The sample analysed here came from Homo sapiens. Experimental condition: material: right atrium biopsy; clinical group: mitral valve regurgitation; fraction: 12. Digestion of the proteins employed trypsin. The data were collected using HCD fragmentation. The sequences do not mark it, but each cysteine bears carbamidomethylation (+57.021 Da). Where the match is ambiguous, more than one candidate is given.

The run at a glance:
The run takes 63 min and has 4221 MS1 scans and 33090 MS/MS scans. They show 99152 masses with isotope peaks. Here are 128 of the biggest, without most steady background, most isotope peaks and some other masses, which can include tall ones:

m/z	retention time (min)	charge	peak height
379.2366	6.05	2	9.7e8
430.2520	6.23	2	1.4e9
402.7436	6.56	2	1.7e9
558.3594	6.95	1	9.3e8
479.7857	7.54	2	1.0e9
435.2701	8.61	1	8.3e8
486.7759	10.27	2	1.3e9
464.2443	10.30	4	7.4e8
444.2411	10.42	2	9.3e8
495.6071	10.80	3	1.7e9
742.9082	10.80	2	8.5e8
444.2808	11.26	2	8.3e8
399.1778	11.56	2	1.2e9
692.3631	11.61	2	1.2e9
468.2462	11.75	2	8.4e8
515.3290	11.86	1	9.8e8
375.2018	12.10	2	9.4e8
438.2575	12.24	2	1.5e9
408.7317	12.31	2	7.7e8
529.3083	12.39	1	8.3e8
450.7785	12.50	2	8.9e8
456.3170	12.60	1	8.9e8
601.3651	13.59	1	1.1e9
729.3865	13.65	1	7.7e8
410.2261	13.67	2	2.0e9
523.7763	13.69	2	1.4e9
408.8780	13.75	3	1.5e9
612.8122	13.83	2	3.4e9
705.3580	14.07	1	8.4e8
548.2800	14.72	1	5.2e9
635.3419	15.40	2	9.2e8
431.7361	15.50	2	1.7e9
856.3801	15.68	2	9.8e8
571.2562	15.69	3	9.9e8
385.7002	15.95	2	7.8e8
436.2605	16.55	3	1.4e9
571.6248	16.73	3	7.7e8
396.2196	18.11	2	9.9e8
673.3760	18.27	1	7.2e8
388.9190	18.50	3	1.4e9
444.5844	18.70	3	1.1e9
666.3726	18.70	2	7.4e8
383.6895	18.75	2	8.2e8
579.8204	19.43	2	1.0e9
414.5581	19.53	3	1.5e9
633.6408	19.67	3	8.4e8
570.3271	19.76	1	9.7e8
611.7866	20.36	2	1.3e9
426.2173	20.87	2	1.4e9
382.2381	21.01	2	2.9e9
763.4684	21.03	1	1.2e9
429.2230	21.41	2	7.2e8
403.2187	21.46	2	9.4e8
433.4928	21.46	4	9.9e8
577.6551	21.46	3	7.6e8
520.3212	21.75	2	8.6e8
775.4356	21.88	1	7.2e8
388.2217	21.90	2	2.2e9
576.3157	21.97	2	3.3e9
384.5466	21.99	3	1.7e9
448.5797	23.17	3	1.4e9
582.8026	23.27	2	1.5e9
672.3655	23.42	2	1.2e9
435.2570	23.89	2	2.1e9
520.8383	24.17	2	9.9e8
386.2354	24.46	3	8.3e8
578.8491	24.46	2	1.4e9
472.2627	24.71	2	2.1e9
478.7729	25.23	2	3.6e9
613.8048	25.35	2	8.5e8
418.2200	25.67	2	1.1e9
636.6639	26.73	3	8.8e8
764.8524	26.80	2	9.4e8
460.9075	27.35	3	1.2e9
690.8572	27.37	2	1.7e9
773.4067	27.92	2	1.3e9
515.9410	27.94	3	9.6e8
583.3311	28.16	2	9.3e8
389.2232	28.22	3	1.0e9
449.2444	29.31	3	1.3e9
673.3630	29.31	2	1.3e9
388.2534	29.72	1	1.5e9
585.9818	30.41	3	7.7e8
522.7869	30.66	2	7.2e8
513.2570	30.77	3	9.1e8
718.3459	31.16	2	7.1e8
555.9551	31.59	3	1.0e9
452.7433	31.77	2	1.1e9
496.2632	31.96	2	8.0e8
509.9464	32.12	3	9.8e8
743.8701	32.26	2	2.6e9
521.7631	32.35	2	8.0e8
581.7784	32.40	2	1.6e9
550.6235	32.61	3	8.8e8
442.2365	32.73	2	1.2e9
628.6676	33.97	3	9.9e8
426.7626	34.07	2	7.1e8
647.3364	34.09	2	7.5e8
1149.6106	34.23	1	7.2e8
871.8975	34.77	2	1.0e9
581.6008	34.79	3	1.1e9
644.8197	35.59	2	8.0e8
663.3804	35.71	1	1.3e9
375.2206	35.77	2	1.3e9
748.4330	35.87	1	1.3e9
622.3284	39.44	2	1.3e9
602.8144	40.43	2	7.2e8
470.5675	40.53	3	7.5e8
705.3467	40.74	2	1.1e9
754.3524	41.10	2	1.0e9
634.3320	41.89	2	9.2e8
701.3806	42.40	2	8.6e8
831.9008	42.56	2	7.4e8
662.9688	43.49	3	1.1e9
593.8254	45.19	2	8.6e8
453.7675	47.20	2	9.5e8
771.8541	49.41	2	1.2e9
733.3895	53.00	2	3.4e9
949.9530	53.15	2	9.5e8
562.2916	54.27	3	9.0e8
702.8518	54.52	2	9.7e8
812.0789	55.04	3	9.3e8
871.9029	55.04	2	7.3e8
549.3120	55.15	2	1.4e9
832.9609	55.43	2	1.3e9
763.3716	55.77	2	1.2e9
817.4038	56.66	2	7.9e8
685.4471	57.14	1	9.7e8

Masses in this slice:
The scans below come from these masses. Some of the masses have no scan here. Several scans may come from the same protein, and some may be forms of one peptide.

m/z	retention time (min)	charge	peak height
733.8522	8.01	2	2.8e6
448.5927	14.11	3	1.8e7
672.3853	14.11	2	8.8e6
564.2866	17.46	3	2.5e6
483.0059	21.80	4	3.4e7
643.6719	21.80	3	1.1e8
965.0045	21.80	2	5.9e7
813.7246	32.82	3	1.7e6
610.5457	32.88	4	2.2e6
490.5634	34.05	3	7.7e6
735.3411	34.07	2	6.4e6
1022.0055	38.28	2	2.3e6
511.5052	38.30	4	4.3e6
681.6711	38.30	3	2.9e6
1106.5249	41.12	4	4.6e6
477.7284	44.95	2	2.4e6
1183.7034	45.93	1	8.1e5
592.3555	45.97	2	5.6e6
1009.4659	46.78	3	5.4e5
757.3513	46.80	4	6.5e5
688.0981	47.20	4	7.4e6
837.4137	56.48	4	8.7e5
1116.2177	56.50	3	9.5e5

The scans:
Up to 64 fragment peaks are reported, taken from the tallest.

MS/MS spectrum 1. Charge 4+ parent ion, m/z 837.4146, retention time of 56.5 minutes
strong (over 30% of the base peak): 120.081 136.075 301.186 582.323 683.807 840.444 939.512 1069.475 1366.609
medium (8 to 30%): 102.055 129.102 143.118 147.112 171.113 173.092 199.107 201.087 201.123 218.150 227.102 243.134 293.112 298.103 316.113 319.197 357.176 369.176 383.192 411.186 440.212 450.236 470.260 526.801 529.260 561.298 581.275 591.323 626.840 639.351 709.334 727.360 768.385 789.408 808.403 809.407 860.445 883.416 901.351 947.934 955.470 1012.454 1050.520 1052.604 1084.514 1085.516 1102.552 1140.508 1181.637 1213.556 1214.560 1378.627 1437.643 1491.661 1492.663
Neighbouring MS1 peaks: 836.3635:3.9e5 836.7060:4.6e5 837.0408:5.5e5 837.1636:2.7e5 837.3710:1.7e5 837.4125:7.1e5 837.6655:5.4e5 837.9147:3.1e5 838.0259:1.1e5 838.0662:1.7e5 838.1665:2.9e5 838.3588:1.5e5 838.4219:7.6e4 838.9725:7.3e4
Top candidate: VAGEGALELVLEAAGAPTSTAAPEAGEDEGPPSPGK as its M+1 isotope (prob. 99%)
Source protein: DNL-type zinc finger protein (DNLZ, Q5SXM8)
Ion assignments: y1+ 147.11, y3+ 301.19, y6+ 582.32, y7+ 639.35, y8+ 768.39, y9+ 883.42, y10+ 1012.45, y11+ 1069.48, y12+ 1140.51, y14+ 1366.61, y14++ 683.81, y15+ 1437.64, y20++ 947.93, b2+ 171.11, b4+ 357.18, b8+ 727.36, b9+ 840.44, b10+ 939.51, b11+ 1052.60, b12+ 1181.64, y1-H2O+ 129.10, y16-NH3+ 1491.66, a2+ 143.12, int(TA) 173.09, int(PT) 199.11, int(EA) 201.09, int(PE) 227.10, int(LE) 243.13, int(AAPE) 369.18, int(PTSTAA) 529.26, imm. E 102.06, y16-NH3+ iso1 1492.66

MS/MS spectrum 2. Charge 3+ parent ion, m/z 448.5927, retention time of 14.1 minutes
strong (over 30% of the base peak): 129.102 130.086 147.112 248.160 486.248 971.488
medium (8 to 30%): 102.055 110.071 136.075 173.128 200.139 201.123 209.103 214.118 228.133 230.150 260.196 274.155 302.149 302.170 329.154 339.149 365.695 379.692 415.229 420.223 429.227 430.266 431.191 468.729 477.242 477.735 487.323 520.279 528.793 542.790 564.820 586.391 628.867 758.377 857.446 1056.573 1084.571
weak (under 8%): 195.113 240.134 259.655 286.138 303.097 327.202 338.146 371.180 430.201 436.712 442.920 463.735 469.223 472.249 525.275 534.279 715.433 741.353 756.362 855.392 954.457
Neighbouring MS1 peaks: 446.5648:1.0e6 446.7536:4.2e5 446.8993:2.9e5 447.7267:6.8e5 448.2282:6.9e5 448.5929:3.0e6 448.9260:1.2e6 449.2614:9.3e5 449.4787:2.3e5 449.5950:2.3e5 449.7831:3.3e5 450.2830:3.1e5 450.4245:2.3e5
Top candidate: SKREQEVNILK (prob. 99%)
Source protein: Myosin-9 (MYH9, P35579)
Ion assignments: y1+ 147.11, y2+ 260.20, y4+ 487.32, y5+ 586.39, y6+ 715.43, y9++ 564.82, y10++ 628.87, b6+ 758.38, b6++ 379.69, b7+ 857.45, b7++ 429.23, b8+ 971.49, b8++ 486.25, b9+ 1084.57, b9++ 542.79, y1-H2O+ 129.10, y1-NH3+ 130.09, b6-NH3+ 741.35, b6-NH3++ 371.18, b7-H2O++ 420.22, b8-NH3+ 954.46, b8-H2O++ 477.24, b8-NH3++ 477.74, b9-NH3++ 534.28, a9+ 1056.57, p-NH3+++ 442.92, int(NI-CO) 200.14, int(VN) 214.12, int(NI) 228.13, int(VNI) 327.20, imm. E 102.06

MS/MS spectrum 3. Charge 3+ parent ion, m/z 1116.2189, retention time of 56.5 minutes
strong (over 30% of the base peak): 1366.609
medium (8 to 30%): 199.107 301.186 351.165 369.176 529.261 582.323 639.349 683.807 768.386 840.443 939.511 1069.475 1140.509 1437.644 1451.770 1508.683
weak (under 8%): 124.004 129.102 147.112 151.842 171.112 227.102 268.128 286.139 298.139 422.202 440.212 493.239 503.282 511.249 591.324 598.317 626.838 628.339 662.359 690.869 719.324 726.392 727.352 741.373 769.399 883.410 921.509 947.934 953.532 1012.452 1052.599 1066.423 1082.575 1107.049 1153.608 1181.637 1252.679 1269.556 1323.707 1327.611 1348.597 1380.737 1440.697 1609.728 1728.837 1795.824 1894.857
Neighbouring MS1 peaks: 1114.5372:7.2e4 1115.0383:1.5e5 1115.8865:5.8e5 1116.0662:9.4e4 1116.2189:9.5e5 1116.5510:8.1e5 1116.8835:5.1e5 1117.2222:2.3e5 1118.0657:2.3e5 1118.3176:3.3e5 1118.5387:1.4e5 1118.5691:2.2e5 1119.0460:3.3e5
Top candidate: VAGEGALELVLEAAGAPTSTAAPEAGEDEGPPSPGK as its M+1 isotope (prob. 99%)
Source protein: DNL-type zinc finger protein (DNLZ, Q5SXM8)
Ion assignments: y1+ 147.11, y3+ 301.19, y6+ 582.32, y7+ 639.35, y8+ 768.39, y9+ 883.41, y10+ 1012.45, y11+ 1069.48, y12+ 1140.51, y13+ 1269.56, y14+ 1366.61, y14++ 683.81, y15+ 1437.64, y15++ 719.32, y16+ 1508.68, y17+ 1609.73, y20+ 1894.86, y20++ 947.93, b2+ 171.11, b7+ 598.32, b9+ 840.44, b10+ 939.51, b11+ 1052.60, b12+ 1181.64, b13+ 1252.68, b14+ 1323.71, b15+ 1380.74, b16+ 1451.77, y1-H2O+ 129.10, y14-H2O+ 1348.60, b10-H2O+ 921.51, int(PT) 199.11, int(PE) 227.10, int(PTS-H2O) 268.13, int(PTS) 286.14, int(APE) 298.14, int(AAPE) 369.18, int(PTSTAA) 529.26

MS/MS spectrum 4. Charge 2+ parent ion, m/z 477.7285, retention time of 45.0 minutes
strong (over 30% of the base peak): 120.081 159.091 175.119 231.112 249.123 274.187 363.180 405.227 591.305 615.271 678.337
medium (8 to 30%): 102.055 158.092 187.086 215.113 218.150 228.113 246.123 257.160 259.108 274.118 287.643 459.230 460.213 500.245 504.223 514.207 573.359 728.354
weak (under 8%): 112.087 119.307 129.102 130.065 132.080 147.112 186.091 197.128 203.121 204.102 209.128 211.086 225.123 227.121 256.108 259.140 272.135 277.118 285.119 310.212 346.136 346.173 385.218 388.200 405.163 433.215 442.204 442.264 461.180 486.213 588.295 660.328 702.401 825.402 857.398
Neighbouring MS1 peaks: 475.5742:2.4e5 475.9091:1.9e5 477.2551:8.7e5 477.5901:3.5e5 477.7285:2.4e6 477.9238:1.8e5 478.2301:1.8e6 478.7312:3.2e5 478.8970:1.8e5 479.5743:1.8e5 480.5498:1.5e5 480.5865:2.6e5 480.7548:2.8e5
Top candidate: EFSWMVR (prob. 99%)
Source protein: FYVE and coiled-coil domain-containing protein 1 (FYCO1, Q9BQS8)
Ion assignments: y1+ 175.12, y2+ 274.19, y3+ 405.23, y4+ 591.31, y5+ 678.34, y6+ 825.40, b2+ 277.12, y1-NH3+ 158.09, y2-NH3+ 257.16, y3-NH3+ 388.20, y4-NH3++ 287.64, y5-H2O+ 660.33, b2-H2O+ 259.11, b3-H2O+ 346.14, a1+ 102.06, a2+ 249.12, int(SW-CO) 246.12, int(SW-H2O) 256.11, int(SW) 274.12, int(SWMV) 504.22, imm. R-NH3 112.09, imm. F 120.08, imm. W 159.09

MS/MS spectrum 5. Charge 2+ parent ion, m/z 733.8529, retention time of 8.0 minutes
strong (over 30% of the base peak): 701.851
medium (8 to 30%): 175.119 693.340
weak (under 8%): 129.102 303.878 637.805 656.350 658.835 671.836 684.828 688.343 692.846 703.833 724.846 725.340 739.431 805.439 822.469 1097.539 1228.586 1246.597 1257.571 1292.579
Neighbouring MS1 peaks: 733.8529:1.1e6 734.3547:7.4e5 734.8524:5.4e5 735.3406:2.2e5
Top candidate: KCYEM(+15.99)ASHLRR (prob. 60%); none of these (prob. 40%)
Source protein: Profilin-1 (PFN1, P07737), if the peptide is right
Ion assignments: y1+ 175.12, y6+ 739.43, b10+ 1292.58, y7-CH4SO+ 822.47, b10-CH4SO+ 1228.59, b10-H2O++ 637.81, p-CH4SO++ 701.85, p-H2O++ 724.85, p-NH3++ 725.34

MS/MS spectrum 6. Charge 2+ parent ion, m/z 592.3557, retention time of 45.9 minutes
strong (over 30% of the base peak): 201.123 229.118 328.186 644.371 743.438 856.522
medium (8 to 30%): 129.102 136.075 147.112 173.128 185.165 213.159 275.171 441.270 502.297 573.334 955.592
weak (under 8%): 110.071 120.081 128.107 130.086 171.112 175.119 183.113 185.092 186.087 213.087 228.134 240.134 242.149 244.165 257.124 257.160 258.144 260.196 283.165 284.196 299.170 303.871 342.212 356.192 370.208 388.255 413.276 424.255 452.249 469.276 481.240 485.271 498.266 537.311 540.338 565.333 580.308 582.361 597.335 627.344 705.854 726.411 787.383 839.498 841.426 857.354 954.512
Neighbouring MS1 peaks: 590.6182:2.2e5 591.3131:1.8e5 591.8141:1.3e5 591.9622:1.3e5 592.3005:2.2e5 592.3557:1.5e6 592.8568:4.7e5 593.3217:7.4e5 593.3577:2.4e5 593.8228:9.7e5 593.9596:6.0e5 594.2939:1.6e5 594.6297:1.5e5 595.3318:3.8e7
Top candidate: DLVIVAANLQK (prob. 99%)
Source protein: Serine/threonine-protein kinase OSR1 (OXSR1, O95747)
Ion assignments: y1+ 147.11, y2+ 275.17, y3+ 388.26, y4+ 502.30, y5+ 573.33, y6+ 644.37, y7+ 743.44, y8+ 856.52, y9+ 955.59, b2+ 229.12, b3+ 328.19, b4+ 441.27, b5+ 540.34, y1-H2O+ 129.10, y1-NH3+ 130.09, y2-H2O+ 257.16, y2-NH3+ 258.14, y4-NH3+ 485.27, y6-NH3+ 627.34, y7-NH3+ 726.41, y8-NH3+ 839.50, a2+ 201.12, a4+ 413.28, int(VA) 171.11, int(LV-CO) 185.17, int(AN) 186.09, int(LV) 213.16, int(NL) 228.13, int(LQ) 242.15, int(AAN) 257.12, int(IVA) 284.20, int(ANL) 299.17, int(NLQ) 356.19, int(AANL) 370.21

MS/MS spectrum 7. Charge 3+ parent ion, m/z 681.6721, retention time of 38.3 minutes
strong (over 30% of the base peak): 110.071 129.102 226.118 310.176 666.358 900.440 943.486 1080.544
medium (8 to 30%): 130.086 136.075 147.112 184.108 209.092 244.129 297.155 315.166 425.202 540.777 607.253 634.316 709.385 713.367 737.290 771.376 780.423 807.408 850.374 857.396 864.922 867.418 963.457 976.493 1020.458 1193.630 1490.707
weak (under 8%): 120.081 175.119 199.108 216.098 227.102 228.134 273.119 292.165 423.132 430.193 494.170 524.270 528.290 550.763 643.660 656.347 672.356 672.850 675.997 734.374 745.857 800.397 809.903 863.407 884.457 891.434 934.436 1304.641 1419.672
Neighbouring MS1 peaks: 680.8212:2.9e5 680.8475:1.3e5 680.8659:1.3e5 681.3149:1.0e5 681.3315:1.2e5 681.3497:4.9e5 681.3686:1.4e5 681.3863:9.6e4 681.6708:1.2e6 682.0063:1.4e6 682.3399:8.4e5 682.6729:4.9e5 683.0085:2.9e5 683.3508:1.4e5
Top candidate: DKADFCIIHYAGKVDYK (prob. 99%)
Source protein: Myosin-9 (MYH9, P35579) (or a close relative)
Ion assignments: y1+ 147.11, y2+ 310.18, y3+ 425.20, y4+ 524.27, y6+ 709.39, y7+ 780.42, y8+ 943.49, y9+ 1080.54, y9++ 540.78, y10+ 1193.63, y13++ 807.41, y14++ 864.92, y15++ 900.44, b2+ 244.13, b3+ 315.17, b4+ 430.19, b6+ 737.29, b7+ 850.37, b8+ 963.46, b9++ 550.76, b14++ 809.90, b15++ 867.42, y1-H2O+ 129.10, y1-NH3+ 130.09, y2-H2O+ 292.17, y15-H2O++ 891.43, b2-H2O+ 226.12, b2-NH3+ 227.10, b3-H2O+ 297.16, p-NH3+++ 676.00, int(DFC) 423.13, int(ADFC) 494.17, imm. H 110.07, imm. F 120.08, imm. Y 136.08

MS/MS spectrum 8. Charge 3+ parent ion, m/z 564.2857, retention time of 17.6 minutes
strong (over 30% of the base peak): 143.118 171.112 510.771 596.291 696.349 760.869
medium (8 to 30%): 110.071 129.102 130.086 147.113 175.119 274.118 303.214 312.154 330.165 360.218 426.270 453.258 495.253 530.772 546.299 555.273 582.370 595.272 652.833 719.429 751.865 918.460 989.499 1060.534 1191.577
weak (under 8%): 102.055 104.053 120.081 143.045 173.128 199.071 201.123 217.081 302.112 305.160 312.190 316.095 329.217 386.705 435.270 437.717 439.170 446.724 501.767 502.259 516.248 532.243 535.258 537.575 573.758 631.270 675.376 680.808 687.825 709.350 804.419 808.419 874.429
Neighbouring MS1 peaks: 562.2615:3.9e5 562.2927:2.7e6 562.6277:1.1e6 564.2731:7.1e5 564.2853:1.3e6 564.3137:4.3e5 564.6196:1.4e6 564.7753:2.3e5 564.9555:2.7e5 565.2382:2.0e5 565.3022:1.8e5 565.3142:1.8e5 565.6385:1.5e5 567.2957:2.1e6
Top candidate: AVESLMAANEEKDRK (prob. 99%)
Source protein: Liprin-beta-1 (PPFIBP1, Q86W92)
Ion assignments: y1+ 147.11, y2+ 303.21, y5+ 675.38, y6+ 804.42, y7+ 918.46, y8+ 989.50, y8++ 495.25, y9+ 1060.53, y9++ 530.77, y10+ 1191.58, y10++ 596.29, y11++ 652.83, y12++ 696.35, y13++ 760.87, b2+ 171.11, y1-H2O+ 129.10, y1-NH3+ 130.09, y13-H2O++ 751.87, a2+ 143.12, int(SL-CO) 173.13, int(ES-H2O) 199.07, int(SL) 201.12, int(ES) 217.08, int(ESL-H2O) 312.15, int(ESL) 330.17, imm. E 102.06, imm. M 104.05

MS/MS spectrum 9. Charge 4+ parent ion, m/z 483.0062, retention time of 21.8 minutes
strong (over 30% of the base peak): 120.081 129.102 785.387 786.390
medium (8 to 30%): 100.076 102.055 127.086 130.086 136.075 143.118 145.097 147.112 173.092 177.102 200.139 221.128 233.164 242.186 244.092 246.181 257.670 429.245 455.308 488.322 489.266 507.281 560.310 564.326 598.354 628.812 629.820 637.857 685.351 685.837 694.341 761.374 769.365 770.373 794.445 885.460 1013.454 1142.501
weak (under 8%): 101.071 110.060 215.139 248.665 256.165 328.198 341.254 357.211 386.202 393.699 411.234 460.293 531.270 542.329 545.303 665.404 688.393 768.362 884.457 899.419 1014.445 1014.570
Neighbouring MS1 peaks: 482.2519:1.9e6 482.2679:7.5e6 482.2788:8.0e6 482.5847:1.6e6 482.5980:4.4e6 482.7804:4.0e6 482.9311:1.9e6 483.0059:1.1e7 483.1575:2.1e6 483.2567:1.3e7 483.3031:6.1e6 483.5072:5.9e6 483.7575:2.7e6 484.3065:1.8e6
Top candidate: AKQTLENERGELANEVK (prob. 99%)
Source protein: Myosin-9 (MYH9, P35579)
Ion assignments: y1+ 147.11, y2+ 246.18, y4+ 489.27, y11++ 629.82, y12++ 694.34, b2+ 200.14, b3+ 328.20, b4+ 429.25, b5+ 542.33, b11++ 628.81, b12++ 685.35, y1-H2O+ 129.10, y1-NH3+ 130.09, y3-H2O+ 357.21, b4-H2O+ 411.23, imm. Q 101.07, imm. E 102.06

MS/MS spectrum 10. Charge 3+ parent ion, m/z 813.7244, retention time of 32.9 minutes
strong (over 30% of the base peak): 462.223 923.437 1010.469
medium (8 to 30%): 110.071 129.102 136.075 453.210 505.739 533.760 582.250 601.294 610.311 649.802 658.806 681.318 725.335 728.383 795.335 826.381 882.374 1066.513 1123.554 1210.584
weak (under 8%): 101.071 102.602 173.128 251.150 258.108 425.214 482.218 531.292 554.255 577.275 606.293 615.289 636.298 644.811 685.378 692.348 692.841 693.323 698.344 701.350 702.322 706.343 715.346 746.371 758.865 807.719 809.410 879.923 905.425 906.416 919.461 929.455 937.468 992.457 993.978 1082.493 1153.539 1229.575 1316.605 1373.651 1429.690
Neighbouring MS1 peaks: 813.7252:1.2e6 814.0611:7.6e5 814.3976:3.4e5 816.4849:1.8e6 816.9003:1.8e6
Top candidate: SDLHEVKQEYSISPTDFCRK (prob. 99%)
Source protein: Mitochondrial Rho GTPase 1 (RHOT1, Q8IXI2)
Ion assignments: y4+ 610.31, y5+ 725.34, y6+ 826.38, y7+ 923.44, y7++ 462.22, y8+ 1010.47, y8++ 505.74, y9+ 1123.55, y10+ 1210.58, y11+ 1373.65, y14++ 879.92, y15++ 929.46, y16++ 993.98, y18+++ 746.37, b4+ 453.21, b5+ 582.25, b6+ 681.32, b7+ 809.41, b8+ 937.47, b9+ 1066.51, b9++ 533.76, b10+ 1229.58, b10++ 615.29, b11+ 1316.61, b11++ 658.81, b12+ 1429.69, b12++ 715.35, b13++ 758.87, y1-H2O+ 129.10, y7-H2O+ 905.43, y7-NH3+ 906.42, y8-H2O+ 992.46, b8-H2O+ 919.46, b11-H2O++ 649.80, b12-H2O++ 706.34, a4+ 425.21, a5+ 554.26, p-H2O+++ 807.72, int(LH) 251.15, int(QE) 258.11, imm. Q 101.07, imm. H 110.07, imm. Y 136.08

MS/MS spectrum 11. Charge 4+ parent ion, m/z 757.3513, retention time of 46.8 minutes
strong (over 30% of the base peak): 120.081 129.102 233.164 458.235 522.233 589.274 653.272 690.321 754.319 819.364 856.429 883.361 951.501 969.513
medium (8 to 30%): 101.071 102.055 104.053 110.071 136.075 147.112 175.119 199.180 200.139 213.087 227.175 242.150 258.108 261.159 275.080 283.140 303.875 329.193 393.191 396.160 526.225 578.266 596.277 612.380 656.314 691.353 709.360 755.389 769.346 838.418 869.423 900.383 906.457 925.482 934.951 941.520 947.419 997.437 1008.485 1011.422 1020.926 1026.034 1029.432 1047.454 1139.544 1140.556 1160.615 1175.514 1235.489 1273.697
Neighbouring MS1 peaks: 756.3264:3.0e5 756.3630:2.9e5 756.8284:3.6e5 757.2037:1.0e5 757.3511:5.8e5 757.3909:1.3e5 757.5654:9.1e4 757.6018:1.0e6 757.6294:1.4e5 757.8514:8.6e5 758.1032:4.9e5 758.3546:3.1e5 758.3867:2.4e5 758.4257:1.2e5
Top candidate: FLSNGHVTIPGQQDKDMFQETMEAM(+15.99)R (prob. 99%)
Source protein: Myosin-9 (MYH9, P35579)
Ion assignments: y1+ 175.12, y3+ 393.19, y4+ 522.23, y5+ 653.27, y6+ 754.32, y7+ 883.36, y8+ 1011.42, y17++ 1029.43, b2+ 261.16, b6+ 656.31, b7+ 755.39, b8+ 856.43, b9+ 969.51, b16++ 869.42, b17++ 934.95, b18++ 1008.49, y3-CH4SO+ 329.19, y4-CH4SO+ 458.24, y5-CH4SO+ 589.27, y6-CH4SO+ 690.32, y7-CH4SO+ 819.36, y8-CH4SO+ 947.42, y17-CH4SO++ 997.44, y17-NH3++ 1020.93, b8-H2O+ 838.42, b9-H2O+ 951.50, a2+ 233.16, a9+ 941.52, int(QE) 258.11, int(PGQ) 283.14, int(SNGH) 396.16, int(PGQQD) 526.23, imm. Q 101.07, imm. E 102.06, imm. M 104.05, imm. H 110.07, imm. F 120.08

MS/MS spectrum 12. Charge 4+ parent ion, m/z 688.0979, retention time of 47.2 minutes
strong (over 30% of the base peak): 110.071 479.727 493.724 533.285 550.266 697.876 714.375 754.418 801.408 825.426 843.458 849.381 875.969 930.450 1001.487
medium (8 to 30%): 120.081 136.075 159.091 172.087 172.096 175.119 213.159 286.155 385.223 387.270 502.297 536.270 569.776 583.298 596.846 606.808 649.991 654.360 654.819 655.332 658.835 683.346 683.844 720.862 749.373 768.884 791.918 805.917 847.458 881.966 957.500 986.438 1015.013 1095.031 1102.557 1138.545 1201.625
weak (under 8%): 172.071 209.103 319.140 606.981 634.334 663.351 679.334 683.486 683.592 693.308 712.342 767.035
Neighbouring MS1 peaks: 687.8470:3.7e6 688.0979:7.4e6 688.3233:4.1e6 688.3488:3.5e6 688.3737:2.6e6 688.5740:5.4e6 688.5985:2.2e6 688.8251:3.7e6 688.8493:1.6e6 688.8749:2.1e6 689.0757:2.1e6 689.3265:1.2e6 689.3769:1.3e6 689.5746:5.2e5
Top candidate: RNFTSAGDHIIIDGLHAESPDDLVR as its M+1 isotope (prob. 99%)
Source protein: Mitochondrial intermediate peptidase (MIPEP, Q99797)
Ion assignments: y1+ 175.12, y3+ 387.27, y4+ 502.30, y6+ 714.38, y7+ 801.41, y8+ 930.45, y9+ 1001.49, y10+ 1138.55, y10++ 569.78, y13++ 712.34, y14++ 768.88, y15++ 825.43, y16++ 881.97, b8+ 849.38, b9+ 986.44, b9++ 493.72, b10++ 550.27, b11++ 606.81, b12++ 663.35, b13++ 720.86, b14++ 749.37, b15++ 805.92, b16+++ 583.30, b17+++ 606.98, b18+++ 649.99, p-H2O++++ 683.35, p-NH3++++ 683.59, int(HA) 209.10, int(LV) 213.16, imm. H 110.07, imm. F 120.08, p-NH3++++ iso1 683.84

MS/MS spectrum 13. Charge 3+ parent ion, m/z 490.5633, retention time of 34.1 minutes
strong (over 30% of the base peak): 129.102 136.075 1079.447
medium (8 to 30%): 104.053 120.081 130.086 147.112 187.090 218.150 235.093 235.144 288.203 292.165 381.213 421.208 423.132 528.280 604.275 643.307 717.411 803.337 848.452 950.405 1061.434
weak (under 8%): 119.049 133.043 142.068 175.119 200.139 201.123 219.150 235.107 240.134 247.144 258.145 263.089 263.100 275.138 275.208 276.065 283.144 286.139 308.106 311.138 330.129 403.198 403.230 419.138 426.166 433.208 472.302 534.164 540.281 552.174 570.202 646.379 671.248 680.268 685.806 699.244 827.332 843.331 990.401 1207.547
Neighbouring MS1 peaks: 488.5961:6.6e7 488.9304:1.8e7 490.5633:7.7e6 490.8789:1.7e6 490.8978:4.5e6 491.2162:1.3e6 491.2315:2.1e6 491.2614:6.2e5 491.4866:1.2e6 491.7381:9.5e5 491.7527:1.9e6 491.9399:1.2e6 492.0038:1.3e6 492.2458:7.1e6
Top candidate: VYKEFCDFYAK (prob. 99%)
Source protein: Isoform 2 of LIM and senescent cell antigen-like-containing domain protein 3 (LIMS3, P0CW19-2) (or a close relative)
Ion assignments: y1+ 147.11, y2+ 218.15, y3+ 381.21, y4+ 528.28, y5+ 643.31, y6+ 803.34, y7+ 950.41, y8+ 1079.45, y9+ 1207.55, y9++ 604.28, y10++ 685.81, y1-H2O+ 129.10, y1-NH3+ 130.09, y2-H2O+ 200.14, y2-NH3+ 201.12, y8-H2O+ 1061.43, a2+ 235.14, int(YA) 235.11, int(KE-H2O) 240.13, int(KE) 258.15, int(DF) 263.10, int(CD) 276.07, int(FY-CO) 283.14, int(YK) 292.17, int(FC) 308.11, int(FY) 311.14, int(YKE-H2O) 403.20, int(YKE) 421.21, int(FCD) 423.13, int(DFY) 426.17, int(EFCD) 552.17, int(FCDF) 570.20, imm. F 120.08, imm. C(cam) 133.04, imm. Y 136.08

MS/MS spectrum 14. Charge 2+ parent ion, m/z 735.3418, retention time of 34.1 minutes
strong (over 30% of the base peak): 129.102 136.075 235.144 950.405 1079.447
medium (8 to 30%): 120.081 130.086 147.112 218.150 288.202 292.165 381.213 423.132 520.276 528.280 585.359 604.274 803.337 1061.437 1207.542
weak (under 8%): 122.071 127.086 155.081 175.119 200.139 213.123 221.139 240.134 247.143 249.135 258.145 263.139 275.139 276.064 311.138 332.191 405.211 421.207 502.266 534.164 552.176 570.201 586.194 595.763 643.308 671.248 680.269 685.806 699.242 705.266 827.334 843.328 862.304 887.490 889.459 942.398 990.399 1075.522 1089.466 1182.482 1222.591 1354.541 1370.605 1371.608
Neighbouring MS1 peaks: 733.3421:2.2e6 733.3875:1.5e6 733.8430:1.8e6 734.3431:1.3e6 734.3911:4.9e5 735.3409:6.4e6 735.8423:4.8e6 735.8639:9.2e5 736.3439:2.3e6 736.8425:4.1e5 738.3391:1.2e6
Same neutral mass as scan 13, at another charge and at about the same time. Recurring here: scan 13's y4+, y5+, y6+, y7+, y8+, y9+, y9++ and y10++.
Top candidate: VYKEFCDFYAK (prob. 99%)
Source protein: Isoform 2 of LIM and senescent cell antigen-like-containing domain protein 3 (LIMS3, P0CW19-2) (or a close relative)
Ion assignments: y1+ 147.11, y2+ 218.15, y3+ 381.21, y4+ 528.28, y5+ 643.31, y6+ 803.34, y7+ 950.41, y8+ 1079.45, y9+ 1207.54, y9++ 604.27, y10+ 1370.61, y10++ 685.81, b2+ 263.14, b4+ 520.28, b7+ 942.40, b8+ 1089.47, y1-H2O+ 129.10, y1-NH3+ 130.09, y2-H2O+ 200.14, y8-H2O+ 1061.44, y9-NH3++ 595.76, b4-H2O+ 502.27, a2+ 235.14, int(KE-H2O) 240.13, int(KE) 258.15, int(CD) 276.06, int(YK) 292.17, int(FY) 311.14, int(KEF) 405.21, int(YKE) 421.21, int(FCD) 423.13, int(EFCD) 552.18, int(FCDF) 570.20, int(CDFY) 586.19, imm. F 120.08, imm. Y 136.08, y10+ iso1 1371.61

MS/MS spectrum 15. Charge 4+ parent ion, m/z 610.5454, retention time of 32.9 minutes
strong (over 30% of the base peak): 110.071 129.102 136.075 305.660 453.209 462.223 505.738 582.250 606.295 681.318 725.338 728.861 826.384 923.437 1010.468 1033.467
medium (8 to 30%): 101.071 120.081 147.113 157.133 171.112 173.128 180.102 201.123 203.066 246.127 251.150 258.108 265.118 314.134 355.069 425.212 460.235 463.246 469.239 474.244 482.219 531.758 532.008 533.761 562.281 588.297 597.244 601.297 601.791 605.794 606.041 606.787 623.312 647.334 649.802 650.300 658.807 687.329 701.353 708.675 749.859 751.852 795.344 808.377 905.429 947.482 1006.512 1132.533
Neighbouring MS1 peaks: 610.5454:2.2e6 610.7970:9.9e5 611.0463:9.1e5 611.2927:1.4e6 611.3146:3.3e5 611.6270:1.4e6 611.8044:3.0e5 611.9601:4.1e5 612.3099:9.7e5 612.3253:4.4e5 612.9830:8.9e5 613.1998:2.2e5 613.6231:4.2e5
Same neutral mass as scan 10, in a different charge state and at about the same time. Shared peaks include that scan's b9++, b11++, y5+, y6+, y7+, y7++, y8+ and y8++.
Top candidate: SDLHEVKQEYSISPTDFCRK (prob. 99%)
Source protein: Mitochondrial Rho GTPase 1 (RHOT1, Q8IXI2)
Ion assignments: y1+ 147.11, y3+ 463.25, y4++ 305.66, y5+ 725.34, y6+ 826.38, y7+ 923.44, y7++ 462.22, y8+ 1010.47, y8++ 505.74, y9++ 562.28, y10++ 605.79, y11++ 687.33, y12++ 751.85, y17+++ 708.68, y17++++ 531.76, b2+ 203.07, b4+ 453.21, b5+ 582.25, b6+ 681.32, b8++ 469.24, b9++ 533.76, b11++ 658.81, y1-H2O+ 129.10, y6-H2O+ 808.38, y7-H2O+ 905.43, b8-H2O++ 460.24, b11-H2O++ 649.80, b11-NH3++ 650.30, b13-H2O++ 749.86, a4+ 425.21, p-H2O++++ 606.04, int(SI-CO) 173.13, int(SI) 201.12, int(LH) 251.15, int(QE) 258.11, int(PTD) 314.13, imm. Q 101.07, imm. H 110.07, imm. F 120.08, imm. Y 136.08, y17++++ iso1 532.01, p-H2O++++ iso1 606.30

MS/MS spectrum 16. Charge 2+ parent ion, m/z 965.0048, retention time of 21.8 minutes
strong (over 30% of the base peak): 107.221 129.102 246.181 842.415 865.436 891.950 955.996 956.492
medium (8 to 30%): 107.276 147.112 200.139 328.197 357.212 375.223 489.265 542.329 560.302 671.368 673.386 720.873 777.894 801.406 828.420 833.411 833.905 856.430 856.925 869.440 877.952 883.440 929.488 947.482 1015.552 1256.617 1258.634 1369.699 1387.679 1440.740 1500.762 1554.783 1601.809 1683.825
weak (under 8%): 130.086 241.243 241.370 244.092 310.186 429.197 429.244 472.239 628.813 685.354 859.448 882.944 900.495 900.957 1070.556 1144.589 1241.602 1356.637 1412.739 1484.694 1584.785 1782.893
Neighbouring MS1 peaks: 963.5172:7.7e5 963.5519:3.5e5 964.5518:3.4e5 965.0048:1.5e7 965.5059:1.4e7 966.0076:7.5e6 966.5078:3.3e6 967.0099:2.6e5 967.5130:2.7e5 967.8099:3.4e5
Same neutral mass as scan 9, in a different charge state and at about the same time. Recurring here: that scan's b3+, b4+, b5+, b11++, b12++, y1+, y2+ and y4+.
Top candidate: AKQTLENERGELANEVK (prob. 99%)
Source protein: Myosin-9 (MYH9, P35579)
Ion assignments: y1+ 147.11, y2+ 246.18, y3+ 375.22, y4+ 489.27, y5+ 560.30, y6+ 673.39, y8+ 859.45, y9+ 1015.55, y10+ 1144.59, y11+ 1258.63, y12+ 1387.68, y13+ 1500.76, y14+ 1601.81, y14++ 801.41, y15++ 865.44, y16++ 929.49, b2+ 200.14, b3+ 328.20, b4+ 429.24, b5+ 542.33, b6+ 671.37, b9+ 1070.56, b11+ 1256.62, b11++ 628.81, b12+ 1369.70, b12++ 685.35, b13+ 1440.74, b13++ 720.87, b14+ 1554.78, b14++ 777.89, b15+ 1683.83, b15++ 842.42, b16+ 1782.89, b16++ 891.95, y1-H2O+ 129.10, y1-NH3+ 130.09, y3-H2O+ 357.21, y4-NH3+ 472.24, y11-NH3+ 1241.60, y14-NH3+ 1584.79, y15-H2O++ 856.43, y15-NH3++ 856.93, b3-H2O+ 310.19, b15-H2O++ 833.41, b15-NH3++ 833.91, b16-H2O++ 882.94, b16-NH3++ 883.44, a13+ 1412.74, p-H2O++ 956.00, p-NH3++ 956.49, int(EN) 244.09

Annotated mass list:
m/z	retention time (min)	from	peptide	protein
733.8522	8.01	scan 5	KCYEM(+15.99)ASHLRR (uncertain)	PFN1, if the peptide is right
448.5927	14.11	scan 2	SKREQEVNILK	MYH9
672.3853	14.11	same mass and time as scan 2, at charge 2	SKREQEVNILK	MYH9
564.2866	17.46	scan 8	AVESLMAANEEKDRK	PPFIBP1
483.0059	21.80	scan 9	AKQTLENERGELANEVK	MYH9
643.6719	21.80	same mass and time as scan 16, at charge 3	AKQTLENERGELANEVK	MYH9
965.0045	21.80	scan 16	AKQTLENERGELANEVK	MYH9
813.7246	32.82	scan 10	SDLHEVKQEYSISPTDFCRK	RHOT1
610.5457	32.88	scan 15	SDLHEVKQEYSISPTDFCRK	RHOT1
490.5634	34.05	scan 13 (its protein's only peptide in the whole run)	VYKEFCDFYAK	LIMS3 (or a close relative) (rests on one peptide)
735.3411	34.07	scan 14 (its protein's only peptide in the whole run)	VYKEFCDFYAK	LIMS3 (or a close relative) (rests on one peptide)
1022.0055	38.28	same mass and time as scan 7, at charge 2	DKADFCIIHYAGKVDYK	MYH9 (or a close relative)
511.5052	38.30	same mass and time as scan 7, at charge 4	DKADFCIIHYAGKVDYK	MYH9 (or a close relative)
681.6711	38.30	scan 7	DKADFCIIHYAGKVDYK	MYH9 (or a close relative)
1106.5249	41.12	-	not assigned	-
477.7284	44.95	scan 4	EFSWMVR	FYCO1
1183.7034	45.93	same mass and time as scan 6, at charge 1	DLVIVAANLQK	OXSR1
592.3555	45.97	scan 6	DLVIVAANLQK	OXSR1
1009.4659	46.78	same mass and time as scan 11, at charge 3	FLSNGHVTIPGQQDKDMFQETMEAM(+15.99)R	MYH9
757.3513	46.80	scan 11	FLSNGHVTIPGQQDKDMFQETMEAM(+15.99)R	MYH9
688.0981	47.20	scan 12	RNFTSAGDHIIIDGLHAESPDDLVR as its M+1 isotope	MIPEP
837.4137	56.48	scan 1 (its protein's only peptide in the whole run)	VAGEGALELVLEAAGAPTSTAAPEAGEDEGPPSPGK as its M+1 isotope	DNLZ (rests on one peptide)
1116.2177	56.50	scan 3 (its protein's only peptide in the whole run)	VAGEGALELVLEAAGAPTSTAAPEAGEDEGPPSPGK as its M+1 isotope	DNLZ (rests on one peptide)

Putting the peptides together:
- Scans 2, 7, 9, 11 and 16: 4 peptides of Myosin-9 (MYH9, P35579). These scans cover residues 302-327, 564-580, 1163-1173 and 1218-1234 of its 1960 residues. 1 of the peptides could also come from a close relative.